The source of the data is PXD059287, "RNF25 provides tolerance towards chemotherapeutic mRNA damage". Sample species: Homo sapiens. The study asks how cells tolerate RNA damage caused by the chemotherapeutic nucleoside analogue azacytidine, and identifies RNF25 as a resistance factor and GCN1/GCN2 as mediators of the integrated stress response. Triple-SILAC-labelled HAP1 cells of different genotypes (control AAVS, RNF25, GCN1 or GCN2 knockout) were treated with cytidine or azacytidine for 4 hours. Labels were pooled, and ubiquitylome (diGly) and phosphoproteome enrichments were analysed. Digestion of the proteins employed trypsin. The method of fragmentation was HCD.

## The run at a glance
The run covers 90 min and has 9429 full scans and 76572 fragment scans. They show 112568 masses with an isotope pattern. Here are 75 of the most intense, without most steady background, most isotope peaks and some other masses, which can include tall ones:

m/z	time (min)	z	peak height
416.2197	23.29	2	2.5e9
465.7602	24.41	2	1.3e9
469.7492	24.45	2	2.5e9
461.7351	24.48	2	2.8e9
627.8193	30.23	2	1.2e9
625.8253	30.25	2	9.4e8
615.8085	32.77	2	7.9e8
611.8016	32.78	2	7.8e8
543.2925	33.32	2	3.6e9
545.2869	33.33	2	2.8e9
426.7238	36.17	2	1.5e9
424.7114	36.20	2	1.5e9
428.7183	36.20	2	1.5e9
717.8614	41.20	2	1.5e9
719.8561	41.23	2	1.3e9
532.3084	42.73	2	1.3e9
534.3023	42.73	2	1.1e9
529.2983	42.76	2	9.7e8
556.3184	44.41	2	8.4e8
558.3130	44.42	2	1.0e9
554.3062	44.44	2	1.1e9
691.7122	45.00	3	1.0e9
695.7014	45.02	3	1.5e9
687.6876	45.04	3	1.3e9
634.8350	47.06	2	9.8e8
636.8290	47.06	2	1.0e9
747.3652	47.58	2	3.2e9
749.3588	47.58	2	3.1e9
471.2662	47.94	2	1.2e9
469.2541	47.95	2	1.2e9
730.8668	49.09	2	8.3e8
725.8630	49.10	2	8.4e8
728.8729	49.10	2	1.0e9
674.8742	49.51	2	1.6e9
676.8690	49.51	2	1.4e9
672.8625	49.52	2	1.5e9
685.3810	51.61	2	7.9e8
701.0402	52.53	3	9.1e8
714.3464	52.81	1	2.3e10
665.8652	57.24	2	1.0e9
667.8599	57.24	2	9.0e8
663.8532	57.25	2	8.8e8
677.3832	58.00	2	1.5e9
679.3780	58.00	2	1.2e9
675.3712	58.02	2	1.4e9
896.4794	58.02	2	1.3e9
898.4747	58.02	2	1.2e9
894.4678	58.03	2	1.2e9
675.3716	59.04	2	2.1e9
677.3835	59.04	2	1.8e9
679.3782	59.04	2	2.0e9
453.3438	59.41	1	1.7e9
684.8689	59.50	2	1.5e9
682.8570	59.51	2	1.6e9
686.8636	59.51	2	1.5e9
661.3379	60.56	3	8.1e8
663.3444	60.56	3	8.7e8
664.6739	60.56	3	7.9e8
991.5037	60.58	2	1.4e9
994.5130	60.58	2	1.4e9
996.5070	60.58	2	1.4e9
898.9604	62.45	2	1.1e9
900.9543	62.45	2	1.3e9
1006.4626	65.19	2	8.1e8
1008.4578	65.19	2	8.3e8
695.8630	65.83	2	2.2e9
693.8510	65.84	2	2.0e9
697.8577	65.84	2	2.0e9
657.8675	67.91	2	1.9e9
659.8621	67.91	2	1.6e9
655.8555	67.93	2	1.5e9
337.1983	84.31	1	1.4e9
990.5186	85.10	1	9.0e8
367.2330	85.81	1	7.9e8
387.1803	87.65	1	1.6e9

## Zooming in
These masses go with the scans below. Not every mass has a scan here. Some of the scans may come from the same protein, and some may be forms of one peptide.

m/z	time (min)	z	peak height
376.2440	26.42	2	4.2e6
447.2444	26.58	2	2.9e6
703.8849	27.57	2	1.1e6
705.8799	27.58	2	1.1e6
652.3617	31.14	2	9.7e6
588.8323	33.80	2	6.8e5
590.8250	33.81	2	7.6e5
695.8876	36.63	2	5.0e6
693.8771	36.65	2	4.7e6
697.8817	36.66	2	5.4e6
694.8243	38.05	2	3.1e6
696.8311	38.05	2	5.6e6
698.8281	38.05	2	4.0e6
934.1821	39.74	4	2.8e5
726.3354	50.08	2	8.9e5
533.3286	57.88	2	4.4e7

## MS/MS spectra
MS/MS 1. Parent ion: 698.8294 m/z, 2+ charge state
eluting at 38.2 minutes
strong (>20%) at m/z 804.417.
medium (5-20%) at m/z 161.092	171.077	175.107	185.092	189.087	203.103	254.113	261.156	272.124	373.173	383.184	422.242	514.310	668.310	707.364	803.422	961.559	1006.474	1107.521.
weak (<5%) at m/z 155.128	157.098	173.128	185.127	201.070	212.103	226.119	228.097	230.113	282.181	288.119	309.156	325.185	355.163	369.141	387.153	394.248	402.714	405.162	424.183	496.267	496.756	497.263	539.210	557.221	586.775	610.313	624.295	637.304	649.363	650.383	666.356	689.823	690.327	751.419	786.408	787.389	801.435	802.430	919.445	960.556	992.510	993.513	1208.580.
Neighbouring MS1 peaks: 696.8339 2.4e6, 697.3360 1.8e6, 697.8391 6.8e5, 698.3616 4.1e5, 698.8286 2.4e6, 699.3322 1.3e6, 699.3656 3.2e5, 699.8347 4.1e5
Peaks accounted for: 155.128 y1 +K[+8.0142], 383.184 y2 +C[+125.0477], 496.267 y3 +I, 610.313 y4 +N, 707.364 y5 +P, 804.417 y6 +P, 402.714 y6^2, 919.445 y7 +D, 1006.474 y8 +S, 1107.521 y9 +T, 1208.580 y10 +T, 189.087 b2 +ST, 787.389 y6-NH3, 171.077 b2-H2O, 272.124 b3-H2O, 373.173 b4-H2O, 161.092 a2, 689.823 precursor-H2O^2, 690.327 precursor-NH3^2, 175.107 int(TT-CO), 185.092 int(TT-H2O), 203.103 int(TT), 212.103 int(PN), 309.156 int(PPN), 325.185 int(PNI), 405.162 int(TTSD), 422.242 int(PPNI), 424.183 int(DPPN)
Leading candidate: STTTSDPPNIC[+125.0477]K[+8.0142] [90%]
Protein: Protein PRRC2C (PRRC2C, Q9Y520)

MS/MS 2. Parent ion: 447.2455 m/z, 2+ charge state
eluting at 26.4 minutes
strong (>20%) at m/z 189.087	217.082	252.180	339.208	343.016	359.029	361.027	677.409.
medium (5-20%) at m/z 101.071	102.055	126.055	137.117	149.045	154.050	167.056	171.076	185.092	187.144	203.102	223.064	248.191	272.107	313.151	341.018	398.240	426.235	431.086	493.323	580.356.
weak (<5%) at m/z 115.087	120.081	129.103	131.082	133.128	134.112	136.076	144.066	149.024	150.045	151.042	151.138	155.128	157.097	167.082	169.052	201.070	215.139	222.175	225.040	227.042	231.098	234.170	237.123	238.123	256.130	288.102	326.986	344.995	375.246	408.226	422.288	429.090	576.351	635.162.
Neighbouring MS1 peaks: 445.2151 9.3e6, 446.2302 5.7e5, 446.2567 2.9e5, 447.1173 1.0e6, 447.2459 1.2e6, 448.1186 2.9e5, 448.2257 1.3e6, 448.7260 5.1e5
Peaks accounted for: 155.128 y1 +K[Label:13C(6)15N(2)], 252.180 y2 +P, 422.288 y4 +GI, 493.323 y5 +A, 580.356 y6 +S, 677.409 y7 +P, 339.208 y7^2, 217.082 b2 +SE, 137.117 y1-H2O, 234.170 y2-H2O, 189.087 a2, 256.130 int(PSA), 313.151 int(PSAG), 426.235 int(PSAGI), 102.055 imm. E
Leading candidate: SEPSAGIPK[Label:13C(6)15N(2)] [99%]
Protein: Protein PRRC2C (PRRC2C, Q9Y520)

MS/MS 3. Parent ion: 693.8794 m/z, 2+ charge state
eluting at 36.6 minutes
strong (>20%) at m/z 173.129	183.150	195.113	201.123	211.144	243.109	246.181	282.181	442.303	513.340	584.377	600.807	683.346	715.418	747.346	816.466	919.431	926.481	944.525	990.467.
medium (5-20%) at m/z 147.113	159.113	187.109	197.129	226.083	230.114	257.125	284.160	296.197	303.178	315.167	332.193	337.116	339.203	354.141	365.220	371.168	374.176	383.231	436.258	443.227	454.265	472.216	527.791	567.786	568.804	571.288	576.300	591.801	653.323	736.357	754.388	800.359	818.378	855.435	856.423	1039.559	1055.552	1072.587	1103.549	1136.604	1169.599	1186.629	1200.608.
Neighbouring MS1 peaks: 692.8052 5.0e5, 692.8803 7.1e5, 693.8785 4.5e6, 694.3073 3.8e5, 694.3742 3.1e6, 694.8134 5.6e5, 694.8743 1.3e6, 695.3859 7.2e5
Peaks accounted for: 147.113 y1 +K, 246.181 y2 +V, 442.303 y4 +PV, 513.340 y5 +A, 584.377 y6 +A, 715.418 y7 +M, 816.466 y8 +T, 944.525 y9 +Q, 1072.587 y10 +Q, 1186.629 y11 +N, 201.123 b2 +TV, 315.167 b3 +N, 443.227 b4 +Q, 571.288 b5 +Q, 1055.552 y10-NH3, 527.791 y10-H2O^2, 1169.599 y11-NH3, 173.129 a2, 197.129 int(PV), 230.114 int(QT), 243.109 int(NQ), 257.125 int(QQ), 296.197 int(PVV), 339.203 int(AAPV), 371.168 int(NQQ), 472.216 int(NQQT)
Leading candidate: TVNQQTMAAPVVK [99%]
Protein: Protein PRRC2C (PRRC2C, Q9Y520)

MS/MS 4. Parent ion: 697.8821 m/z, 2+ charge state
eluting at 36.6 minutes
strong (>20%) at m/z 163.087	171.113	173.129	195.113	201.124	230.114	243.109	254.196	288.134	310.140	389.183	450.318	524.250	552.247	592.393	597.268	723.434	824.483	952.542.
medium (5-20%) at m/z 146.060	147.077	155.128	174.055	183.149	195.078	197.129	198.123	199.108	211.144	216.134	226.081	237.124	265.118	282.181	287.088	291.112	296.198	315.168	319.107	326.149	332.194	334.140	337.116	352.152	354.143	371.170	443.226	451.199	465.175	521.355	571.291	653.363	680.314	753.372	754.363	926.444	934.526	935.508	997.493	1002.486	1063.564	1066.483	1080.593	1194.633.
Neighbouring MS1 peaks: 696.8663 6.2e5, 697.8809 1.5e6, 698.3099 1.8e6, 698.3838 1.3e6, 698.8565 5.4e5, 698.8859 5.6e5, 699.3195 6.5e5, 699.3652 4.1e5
Compared with scan 3, the neutral mass is about 8.01 Da heavier. Shared peaks include that scan's b2, b3, b4 and b5. Shifted by that mass: scan 3's y4 to 450.318, y5 to 521.355, y6 to 592.393, y7 to 723.434, y8 to 824.483.
Peaks accounted for: 155.128 y1 +K[Label:13C(6)15N(2)], 254.196 y2 +V, 450.318 y4 +PV, 521.355 y5 +A, 592.393 y6 +A, 723.434 y7 +M, 824.483 y8 +T, 952.542 y9 +Q, 1080.593 y10 +Q, 1194.633 y11 +N, 201.124 b2 +TV, 315.168 b3 +N, 443.226 b4 +Q, 571.291 b5 +Q, 934.526 y9-H2O, 935.508 y9-NH3, 1063.564 y10-NH3, 173.129 a2, 296.198 int(PVV), 371.170 int(NQQ)
Leading candidate: TVNQQTMAAPVVK[Label:13C(6)15N(2)] [99%]
Protein: Protein PRRC2C (PRRC2C, Q9Y520)

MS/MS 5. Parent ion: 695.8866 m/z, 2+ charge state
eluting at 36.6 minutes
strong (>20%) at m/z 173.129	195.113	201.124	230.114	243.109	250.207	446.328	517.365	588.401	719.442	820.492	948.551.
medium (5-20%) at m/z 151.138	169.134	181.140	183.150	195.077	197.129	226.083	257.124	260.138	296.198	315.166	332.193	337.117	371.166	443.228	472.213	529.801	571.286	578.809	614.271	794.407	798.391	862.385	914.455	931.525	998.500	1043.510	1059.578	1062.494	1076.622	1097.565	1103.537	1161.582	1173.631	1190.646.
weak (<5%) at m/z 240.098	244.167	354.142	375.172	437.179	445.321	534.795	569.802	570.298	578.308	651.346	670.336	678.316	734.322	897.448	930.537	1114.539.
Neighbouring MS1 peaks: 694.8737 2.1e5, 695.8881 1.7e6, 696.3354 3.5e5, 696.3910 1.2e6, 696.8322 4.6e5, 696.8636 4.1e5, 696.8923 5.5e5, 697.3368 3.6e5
Relative to scan 3, the neutral mass is about 4.01 Da heavier. Shared peaks include that scan's b2, b3, b4 and b5. Moved by the same mass: that scan's y4 to 446.328, y5 to 517.365, y6 to 588.401, y7 to 719.442, y8 to 820.492.
Peaks accounted for: 151.138 y1 +K[Label:2H(4)], 250.207 y2 +V, 446.328 y4 +PV, 517.365 y5 +A, 588.401 y6 +A, 719.442 y7 +M, 820.492 y8 +T, 948.551 y9 +Q, 1190.646 y11 +NQ, 201.124 b2 +TV, 315.166 b3 +N, 443.228 b4 +Q, 571.286 b5 +Q, 930.537 y9-H2O, 931.525 y9-NH3, 1059.578 y10-NH3, 529.801 y10-H2O^2, 1173.631 y11-NH3, 173.129 a2, 169.134 int(PV-CO), 197.129 int(PV), 230.114 int(QT), 243.109 int(NQ), 257.124 int(QQ), 296.198 int(PVV), 371.166 int(NQQ), 375.172 int(TMAA), 472.213 int(NQQT)
Leading candidate: TVNQQTMAAPVVK[Label:2H(4)] [99%]
Protein: Protein PRRC2C (PRRC2C, Q9Y520)

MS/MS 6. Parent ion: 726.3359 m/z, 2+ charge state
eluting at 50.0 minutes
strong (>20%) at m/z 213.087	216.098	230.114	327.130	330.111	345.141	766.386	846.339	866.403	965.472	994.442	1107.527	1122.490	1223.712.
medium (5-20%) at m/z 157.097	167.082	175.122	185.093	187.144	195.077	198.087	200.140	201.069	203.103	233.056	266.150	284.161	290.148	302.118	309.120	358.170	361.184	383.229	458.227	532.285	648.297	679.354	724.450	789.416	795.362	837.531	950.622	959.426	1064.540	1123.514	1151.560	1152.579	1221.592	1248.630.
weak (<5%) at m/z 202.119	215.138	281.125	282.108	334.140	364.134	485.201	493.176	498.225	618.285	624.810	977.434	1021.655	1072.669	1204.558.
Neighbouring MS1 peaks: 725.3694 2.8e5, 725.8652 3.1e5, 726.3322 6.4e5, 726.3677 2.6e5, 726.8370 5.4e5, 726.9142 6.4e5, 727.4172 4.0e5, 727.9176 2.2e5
Peaks accounted for: 175.122 y1 +R, 290.148 y2 +D, 532.285 y3 +K[+114.0429], 679.354 y4 +F, 766.386 y5 +S, 994.442 y6 +C[+125.0477], 1107.527 y7 +I, 345.141 b3 +[+42.0106]-STN, 458.227 b4 +I, 213.087 b2-H2O, 327.130 b3-H2O, 203.103 a2
Leading candidate: [+42.0106]-STNIC[+125.0477]SFK[+114.0429]DR [90%]
Protein: Protein FAM72A (FAM72A, Q5TYM5) (or a close relative)
Further peaks fit a co-eluting peptide: TTPSVVAFTADGER/2 at m/z 725.86, with 361.184 y3, 648.297 y6, 795.362 y7, 866.403 y8, 965.472 y9, 1064.540 y10, 1248.630 y12

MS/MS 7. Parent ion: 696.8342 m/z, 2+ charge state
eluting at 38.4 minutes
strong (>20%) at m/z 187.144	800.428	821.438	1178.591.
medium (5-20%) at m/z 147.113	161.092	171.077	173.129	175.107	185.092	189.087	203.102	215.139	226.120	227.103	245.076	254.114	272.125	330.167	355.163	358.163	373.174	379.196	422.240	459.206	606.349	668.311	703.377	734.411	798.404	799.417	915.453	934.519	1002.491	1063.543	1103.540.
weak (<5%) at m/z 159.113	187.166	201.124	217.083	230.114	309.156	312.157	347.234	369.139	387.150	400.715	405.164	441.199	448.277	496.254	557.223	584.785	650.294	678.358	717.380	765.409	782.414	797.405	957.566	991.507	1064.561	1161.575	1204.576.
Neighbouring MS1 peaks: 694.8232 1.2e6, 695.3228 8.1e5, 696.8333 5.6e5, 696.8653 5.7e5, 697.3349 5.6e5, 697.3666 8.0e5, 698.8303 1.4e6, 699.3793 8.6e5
Against scan 1, the neutral mass is about 3.99 Da lighter. Recurring here: scan 1's b2. Shifted by that mass, divided by the ion's charge: that scan's y2 to 379.196, y5 to 703.377, y6 to 800.428, y6^2 to 400.715, y7 to 915.453.
Peaks accounted for: 379.196 y2 +C[+125.0477]K[+4.0251], 703.377 y5 +PNI, 800.428 y6 +P, 400.715 y6^2, 915.453 y7 +D, 1002.491 y8 +S, 1103.540 y9 +T, 1204.576 y10 +T, 189.087 b2 +ST, 171.077 b2-H2O, 272.125 b3-H2O, 373.174 b4-H2O, 161.092 a2, 309.156 int(PPN), 405.164 int(TTSD), 422.240 int(PPNI), 650.294 int(PPNIC[+125.0477])
Leading candidate: STTTSDPPNIC[+125.0477]K[+4.0251] [90%]
Protein: Protein PRRC2C (PRRC2C, Q9Y520)

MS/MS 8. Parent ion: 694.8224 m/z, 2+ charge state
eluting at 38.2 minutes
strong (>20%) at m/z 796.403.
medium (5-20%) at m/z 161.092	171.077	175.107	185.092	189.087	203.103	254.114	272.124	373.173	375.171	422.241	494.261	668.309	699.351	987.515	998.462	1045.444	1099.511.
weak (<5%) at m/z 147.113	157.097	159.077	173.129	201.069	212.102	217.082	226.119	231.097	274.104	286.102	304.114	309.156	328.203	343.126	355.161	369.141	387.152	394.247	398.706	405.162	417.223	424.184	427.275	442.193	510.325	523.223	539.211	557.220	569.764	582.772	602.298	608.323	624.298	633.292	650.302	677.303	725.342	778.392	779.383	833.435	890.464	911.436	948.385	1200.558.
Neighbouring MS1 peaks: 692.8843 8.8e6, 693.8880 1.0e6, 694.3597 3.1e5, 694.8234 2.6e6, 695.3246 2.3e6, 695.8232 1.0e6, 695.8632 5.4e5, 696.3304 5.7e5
Relative to scan 7, the neutral mass is about 4.02 Da lighter. Recurring here: scan 7's b2. Moved by the same mass, divided by the ion's charge: scan 7's y2 to 375.171, y5 to 699.351, y6 to 796.403, y6^2 to 398.706, y7 to 911.436.
Peaks accounted for: 147.113 y1 +K, 375.171 y2 +C[+125.0477], 602.298 y4 +NI, 699.351 y5 +P, 796.403 y6 +P, 398.706 y6^2, 911.436 y7 +D, 998.462 y8 +S, 1099.511 y9 +T, 1200.558 y10 +T, 189.087 b2 +ST, 779.383 y6-NH3, 171.077 b2-H2O, 272.124 b3-H2O, 373.173 b4-H2O, 161.092 a2, 175.107 int(TT-CO), 185.092 int(TT-H2O), 203.103 int(TT), 212.102 int(PN), 286.102 int(TSD-H2O), 304.114 int(TSD), 309.156 int(PPN), 405.162 int(TTSD), 422.241 int(PPNI), 424.184 int(DPPN), 650.302 int(PPNIC[+125.0477])
Leading candidate: STTTSDPPNIC[+125.0477]K [90%]
Protein: Protein PRRC2C (PRRC2C, Q9Y520)

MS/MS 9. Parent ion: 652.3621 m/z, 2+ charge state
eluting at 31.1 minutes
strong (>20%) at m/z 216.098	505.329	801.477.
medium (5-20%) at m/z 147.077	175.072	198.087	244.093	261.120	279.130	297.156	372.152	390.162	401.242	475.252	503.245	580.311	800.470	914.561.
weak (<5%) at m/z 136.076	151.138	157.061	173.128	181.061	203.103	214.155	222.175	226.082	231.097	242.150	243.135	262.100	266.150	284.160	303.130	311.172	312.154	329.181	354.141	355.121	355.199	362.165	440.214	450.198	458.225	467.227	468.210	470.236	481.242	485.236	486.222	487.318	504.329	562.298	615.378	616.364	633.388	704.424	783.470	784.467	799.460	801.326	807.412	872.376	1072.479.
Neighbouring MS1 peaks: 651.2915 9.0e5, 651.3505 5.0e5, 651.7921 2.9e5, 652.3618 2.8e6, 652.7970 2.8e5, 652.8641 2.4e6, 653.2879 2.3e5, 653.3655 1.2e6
Peaks accounted for: 151.138 y1 +K[Label:2H(4)], 222.175 y2 +A, 505.329 y5 +PSV, 633.388 y6 +Q, 704.424 y7 +A, 801.477 y8 +P, 401.242 y8^2, 914.561 y9 +I, 175.072 b2 +SS, 390.162 b4 +SQ, 503.245 b5 +I, 487.318 y5-H2O, 615.378 y6-H2O, 616.364 y6-NH3, 783.470 y8-H2O, 157.061 b2-H2O, 244.093 b3-H2O, 372.152 b4-H2O, 485.236 b5-H2O, 486.222 b5-NH3, 147.077 a2, 362.165 a4, 475.252 a5, 198.087 int(SQ-H2O), 214.155 int(QI-CO), 216.098 int(SQ), 242.150 int(QI), 266.150 int(PSV-H2O), 284.160 int(PSV), 297.156 int(PAQ), 303.130 int(SSQ), 311.172 int(SQI-H2O), 329.181 int(SQI), 355.199 int(PSVA), 481.242 int(PAQPS), 580.311 int(PAQPSV)
Leading candidate: SSSQIPAQPSVAK[Label:2H(4)] [99%]
Protein: Protein PRRC2C (PRRC2C, Q9Y520)

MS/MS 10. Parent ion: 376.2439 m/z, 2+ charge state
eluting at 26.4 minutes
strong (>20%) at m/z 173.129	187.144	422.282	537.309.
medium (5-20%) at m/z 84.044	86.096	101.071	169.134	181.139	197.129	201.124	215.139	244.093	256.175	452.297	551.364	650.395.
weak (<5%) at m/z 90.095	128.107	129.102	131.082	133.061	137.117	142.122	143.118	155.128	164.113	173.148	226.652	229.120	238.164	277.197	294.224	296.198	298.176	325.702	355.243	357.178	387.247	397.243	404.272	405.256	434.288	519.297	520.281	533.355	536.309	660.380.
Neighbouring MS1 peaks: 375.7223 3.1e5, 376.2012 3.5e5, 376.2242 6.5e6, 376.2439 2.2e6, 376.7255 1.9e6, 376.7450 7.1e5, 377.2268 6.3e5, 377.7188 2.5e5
Peaks accounted for: 155.128 y1 +K[Label:13C(6)15N(2)], 256.175 y2 +T, 355.243 y3 +V, 452.297 y4 +P, 226.652 y4^2, 551.364 y5 +V, 201.124 b2 +SI, 397.243 b4 +VP, 137.117 y1-H2O, 238.164 y2-H2O, 434.288 y4-H2O, 533.355 y5-H2O, 173.129 a2, 296.198 int(VPV), 298.176 int(PVT), 86.096 imm. L/I
Leading candidate: SIVPVTK[Label:13C(6)15N(2)] [99%]
Protein: Krev interaction trapped protein 1 (KRIT1, O00522)

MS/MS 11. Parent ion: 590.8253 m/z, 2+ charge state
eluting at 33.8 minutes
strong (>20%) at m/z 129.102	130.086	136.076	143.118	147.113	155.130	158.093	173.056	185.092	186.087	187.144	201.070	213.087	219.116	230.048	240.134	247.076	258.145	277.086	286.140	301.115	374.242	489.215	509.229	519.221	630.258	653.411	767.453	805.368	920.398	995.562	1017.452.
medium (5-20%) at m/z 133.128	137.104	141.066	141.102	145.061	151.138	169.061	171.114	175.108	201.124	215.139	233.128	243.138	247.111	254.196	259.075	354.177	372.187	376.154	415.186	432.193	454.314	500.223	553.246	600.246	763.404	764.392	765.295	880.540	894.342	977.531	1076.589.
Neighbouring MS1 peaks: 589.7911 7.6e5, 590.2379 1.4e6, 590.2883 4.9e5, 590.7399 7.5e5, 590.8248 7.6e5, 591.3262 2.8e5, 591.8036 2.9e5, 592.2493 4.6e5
Peaks accounted for: 254.196 y2 +VK[Label:13C(6)15N(2)], 454.314 y4 +TV, 653.411 y6 +AQ, 767.453 y7 +N, 880.540 y8 +L, 995.562 y9 +D, 186.087 b2 +NA, 301.115 b3 +D, 169.061 b2-NH3, 158.093 a2
Leading candidate: NADLNAQTVVK[Label:13C(6)15N(2)] [99%]
Protein: Protein PRRC2C (PRRC2C, Q9Y520)

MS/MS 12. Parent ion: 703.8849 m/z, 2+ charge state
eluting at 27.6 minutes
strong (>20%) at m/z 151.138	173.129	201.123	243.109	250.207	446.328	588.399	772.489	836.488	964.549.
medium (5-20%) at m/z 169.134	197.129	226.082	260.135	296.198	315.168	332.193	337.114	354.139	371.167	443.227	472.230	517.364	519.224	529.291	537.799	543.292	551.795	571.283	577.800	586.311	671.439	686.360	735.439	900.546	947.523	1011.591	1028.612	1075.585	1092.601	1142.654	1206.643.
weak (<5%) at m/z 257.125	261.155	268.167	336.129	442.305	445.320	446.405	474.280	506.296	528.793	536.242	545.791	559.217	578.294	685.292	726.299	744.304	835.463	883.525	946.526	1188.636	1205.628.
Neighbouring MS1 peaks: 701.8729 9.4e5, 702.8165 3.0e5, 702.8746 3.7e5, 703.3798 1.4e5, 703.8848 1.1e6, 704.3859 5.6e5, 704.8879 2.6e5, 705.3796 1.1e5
Compared with scan 5, the neutral mass is about 16.00 Da heavier. Shared peaks include that scan's b3, b4, b5, y1, y2, y4, y5 and y6. Shifted by that mass: scan 5's y7 to 735.439, y8 to 836.488, y9 to 964.549, y11 to 1206.643.
Peaks accounted for: 151.138 y1 +K[Label:2H(4)], 250.207 y2 +V, 446.328 y4 +PV, 517.364 y5 +A, 588.399 y6 +A, 735.439 y7 +M[Oxidation], 836.488 y8 +T, 964.549 y9 +Q, 1092.601 y10 +Q, 1206.643 y11 +N, 201.123 b2 +TV, 315.168 b3 +N, 443.227 b4 +Q, 571.283 b5 +Q, 671.439 y7-CH4SO, 772.489 y8-CH4SO, 900.546 y9-CH4SO, 946.526 y9-H2O, 947.523 y9-NH3, 1075.585 y10-NH3, 537.799 y10-H2O^2, 1142.654 y11-CH4SO, 1188.636 y11-H2O, 173.129 a2, 543.292 a5, 169.134 int(PV-CO), 197.129 int(PV), 243.109 int(NQ), 257.125 int(QQ), 268.167 int(APV), 296.198 int(PVV), 371.167 int(NQQ)
Leading candidate: TVNQQTM[Oxidation]AAPVVK[Label:2H(4)] [99%]
Protein: Protein PRRC2C (PRRC2C, Q9Y520)

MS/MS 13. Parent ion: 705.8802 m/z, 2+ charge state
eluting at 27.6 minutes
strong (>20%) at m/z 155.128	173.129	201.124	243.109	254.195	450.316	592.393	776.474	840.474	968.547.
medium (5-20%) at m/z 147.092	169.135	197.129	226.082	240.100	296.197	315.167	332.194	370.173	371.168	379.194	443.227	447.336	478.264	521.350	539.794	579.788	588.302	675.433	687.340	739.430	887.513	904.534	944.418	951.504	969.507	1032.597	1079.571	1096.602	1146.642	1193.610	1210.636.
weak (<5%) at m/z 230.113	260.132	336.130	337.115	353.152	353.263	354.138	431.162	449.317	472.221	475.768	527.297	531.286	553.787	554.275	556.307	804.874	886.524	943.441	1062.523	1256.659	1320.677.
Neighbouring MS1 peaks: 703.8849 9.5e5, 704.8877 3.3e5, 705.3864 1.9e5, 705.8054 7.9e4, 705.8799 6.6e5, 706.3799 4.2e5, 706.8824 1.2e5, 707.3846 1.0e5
Compared with scan 4, this peptide measures about 16.00 Da heavier. Shared peaks include that scan's b2, b3, b4, y1, y2, y4, y5 and y6. Moved by the same mass: scan 4's y7 to 739.430, y8 to 840.474, y9 to 968.547, y10 to 1096.602, y11 to 1210.636.
Peaks accounted for: 155.128 y1 +K[Label:13C(6)15N(2)], 254.195 y2 +V, 353.263 y3 +V, 450.316 y4 +P, 521.350 y5 +A, 592.393 y6 +A, 739.430 y7 +M[Oxidation], 840.474 y8 +T, 968.547 y9 +Q, 1096.602 y10 +Q, 1210.636 y11 +N, 201.124 b2 +TV, 315.167 b3 +N, 443.227 b4 +Q, 675.433 y7-CH4SO, 776.474 y8-CH4SO, 904.534 y9-CH4SO, 951.504 y9-NH3, 475.768 y9-H2O^2, 1032.597 y10-CH4SO, 1079.571 y10-NH3, 539.794 y10-H2O^2, 1146.642 y11-CH4SO, 1193.610 y11-NH3, 943.441 b9-H2O, 944.418 b9-NH3, 173.129 a2, 169.135 int(PV-CO), 197.129 int(PV), 230.113 int(QT), 243.109 int(NQ), 296.197 int(PVV), 371.168 int(NQQ)
Leading candidate: TVNQQTM[Oxidation]AAPVVK[Label:13C(6)15N(2)] [99%]
Protein: Protein PRRC2C (PRRC2C, Q9Y520)

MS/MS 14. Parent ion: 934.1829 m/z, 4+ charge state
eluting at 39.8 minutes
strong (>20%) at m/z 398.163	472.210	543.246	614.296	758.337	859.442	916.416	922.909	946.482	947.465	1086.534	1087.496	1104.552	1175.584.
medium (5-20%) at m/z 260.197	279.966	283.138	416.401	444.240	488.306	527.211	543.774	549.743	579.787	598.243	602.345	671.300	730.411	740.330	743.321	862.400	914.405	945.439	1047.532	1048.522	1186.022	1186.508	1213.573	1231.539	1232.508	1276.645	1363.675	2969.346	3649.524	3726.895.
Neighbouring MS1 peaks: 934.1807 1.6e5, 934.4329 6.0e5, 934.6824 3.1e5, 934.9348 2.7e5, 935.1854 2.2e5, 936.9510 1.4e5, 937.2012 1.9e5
Peaks accounted for: 260.197 y2 +LK, 488.306 y4 +DI, 602.345 y5 +N, 730.411 y6 +Q, 859.442 y7 +E, 946.482 y8 +S, 1047.532 y9 +T, 1104.552 y10 +G, 1175.584 y11 +A, 1276.645 y12 +T, 1363.675 y13 +S, 945.439 y18^2, 472.210 b4, 543.246 b5 +A, 614.296 b6 +A, 671.300 b7 +G, 758.337 b8 +S, 1231.539 b13, 922.909 b18^2, 1186.022 b23^2, 1086.534 y10-H2O, 543.774 y10-H2O^2, 579.787 y11-NH3^2, 740.330 b8-H2O, 549.743 b12-H2O^2, 914.405 b18-NH3^2, 283.138 int(PGQ), 398.163 int(PGQD), 527.211 int(PGQDE)
Leading candidate: DGGK[GG]AAGSPSSSDQDEKLPGQDESTAGTSEQNDILK [99%]
Protein: Protein PRRC2C (PRRC2C, Q9Y520)

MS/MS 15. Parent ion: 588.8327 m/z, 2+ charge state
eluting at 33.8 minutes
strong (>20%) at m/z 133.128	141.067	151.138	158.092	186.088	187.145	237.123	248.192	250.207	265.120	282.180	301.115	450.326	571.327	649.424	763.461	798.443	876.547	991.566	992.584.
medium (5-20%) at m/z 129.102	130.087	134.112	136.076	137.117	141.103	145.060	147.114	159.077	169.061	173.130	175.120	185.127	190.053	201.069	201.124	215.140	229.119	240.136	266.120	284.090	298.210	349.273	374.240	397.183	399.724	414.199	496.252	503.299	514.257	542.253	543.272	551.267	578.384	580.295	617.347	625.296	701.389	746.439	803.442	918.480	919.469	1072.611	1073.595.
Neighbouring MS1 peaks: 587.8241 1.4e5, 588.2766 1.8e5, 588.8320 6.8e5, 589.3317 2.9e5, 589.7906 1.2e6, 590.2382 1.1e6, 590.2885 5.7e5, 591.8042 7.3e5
Relative to scan 11, this peptide measures about 3.99 Da lighter. Recurring here: scan 11's b2 and b3. Shifted by that mass: that scan's y2 to 250.207, y4 to 450.326, y6 to 649.424, y7 to 763.461, y8 to 876.547.
Peaks accounted for: 151.138 y1 +K[Label:2H(4)], 250.207 y2 +V, 349.273 y3 +V, 450.326 y4 +T, 578.384 y5 +Q, 649.424 y6 +A, 763.461 y7 +N, 876.547 y8 +L, 991.566 y9 +D, 186.088 b2 +NA, 301.115 b3 +D, 414.199 b4 +L, 133.128 y1-H2O, 134.112 y1-NH3, 746.439 y7-NH3, 169.061 b2-NH3, 284.090 b3-NH3, 158.092 a2, 173.130 int(TV-CO), 201.124 int(TV), 229.119 int(DL)
Leading candidate: NADLNAQTVVK[Label:2H(4)] [99%]
Protein: Protein PRRC2C (PRRC2C, Q9Y520)

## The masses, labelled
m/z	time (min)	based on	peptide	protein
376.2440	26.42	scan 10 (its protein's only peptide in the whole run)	SIVPVTK[Label:13C(6)15N(2)]	KRIT1 (rests on one peptide)
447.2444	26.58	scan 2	SEPSAGIPK[Label:13C(6)15N(2)]	PRRC2C
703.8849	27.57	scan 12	TVNQQTM[Oxidation]AAPVVK[Label:2H(4)]	PRRC2C
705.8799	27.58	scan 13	TVNQQTM[Oxidation]AAPVVK[Label:13C(6)15N(2)]	PRRC2C
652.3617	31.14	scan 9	SSSQIPAQPSVAK[Label:2H(4)]	PRRC2C
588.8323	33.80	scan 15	NADLNAQTVVK[Label:2H(4)]	PRRC2C
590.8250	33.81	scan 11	NADLNAQTVVK[Label:13C(6)15N(2)]	PRRC2C
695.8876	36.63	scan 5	TVNQQTMAAPVVK[Label:2H(4)]	PRRC2C
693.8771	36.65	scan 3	TVNQQTMAAPVVK	PRRC2C
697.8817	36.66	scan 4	TVNQQTMAAPVVK[Label:13C(6)15N(2)]	PRRC2C
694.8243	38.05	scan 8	STTTSDPPNIC[+125.0477]K	PRRC2C
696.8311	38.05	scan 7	STTTSDPPNIC[+125.0477]K[+4.0251]	PRRC2C
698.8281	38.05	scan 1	STTTSDPPNIC[+125.0477]K[+8.0142]	PRRC2C
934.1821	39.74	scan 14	DGGK[GG]AAGSPSSSDQDEKLPGQDESTAGTSEQNDILK	PRRC2C
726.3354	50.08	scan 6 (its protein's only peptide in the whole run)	[+42.0106]-STNIC[+125.0477]SFK[+114.0429]DR	FAM72A (or a close relative) (rests on one peptide)
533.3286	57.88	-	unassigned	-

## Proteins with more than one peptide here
- Scans 1, 2, 3, 4, 5, 7, 8, 9, 11, 12, 13, 14 and 15: 6 peptides of Protein PRRC2C (PRRC2C, Q9Y520). These scans cover residues 180-215, 375-387, 940-948, 1121-1133, 1516-1526 and 2330-2341 of its 2896 residues.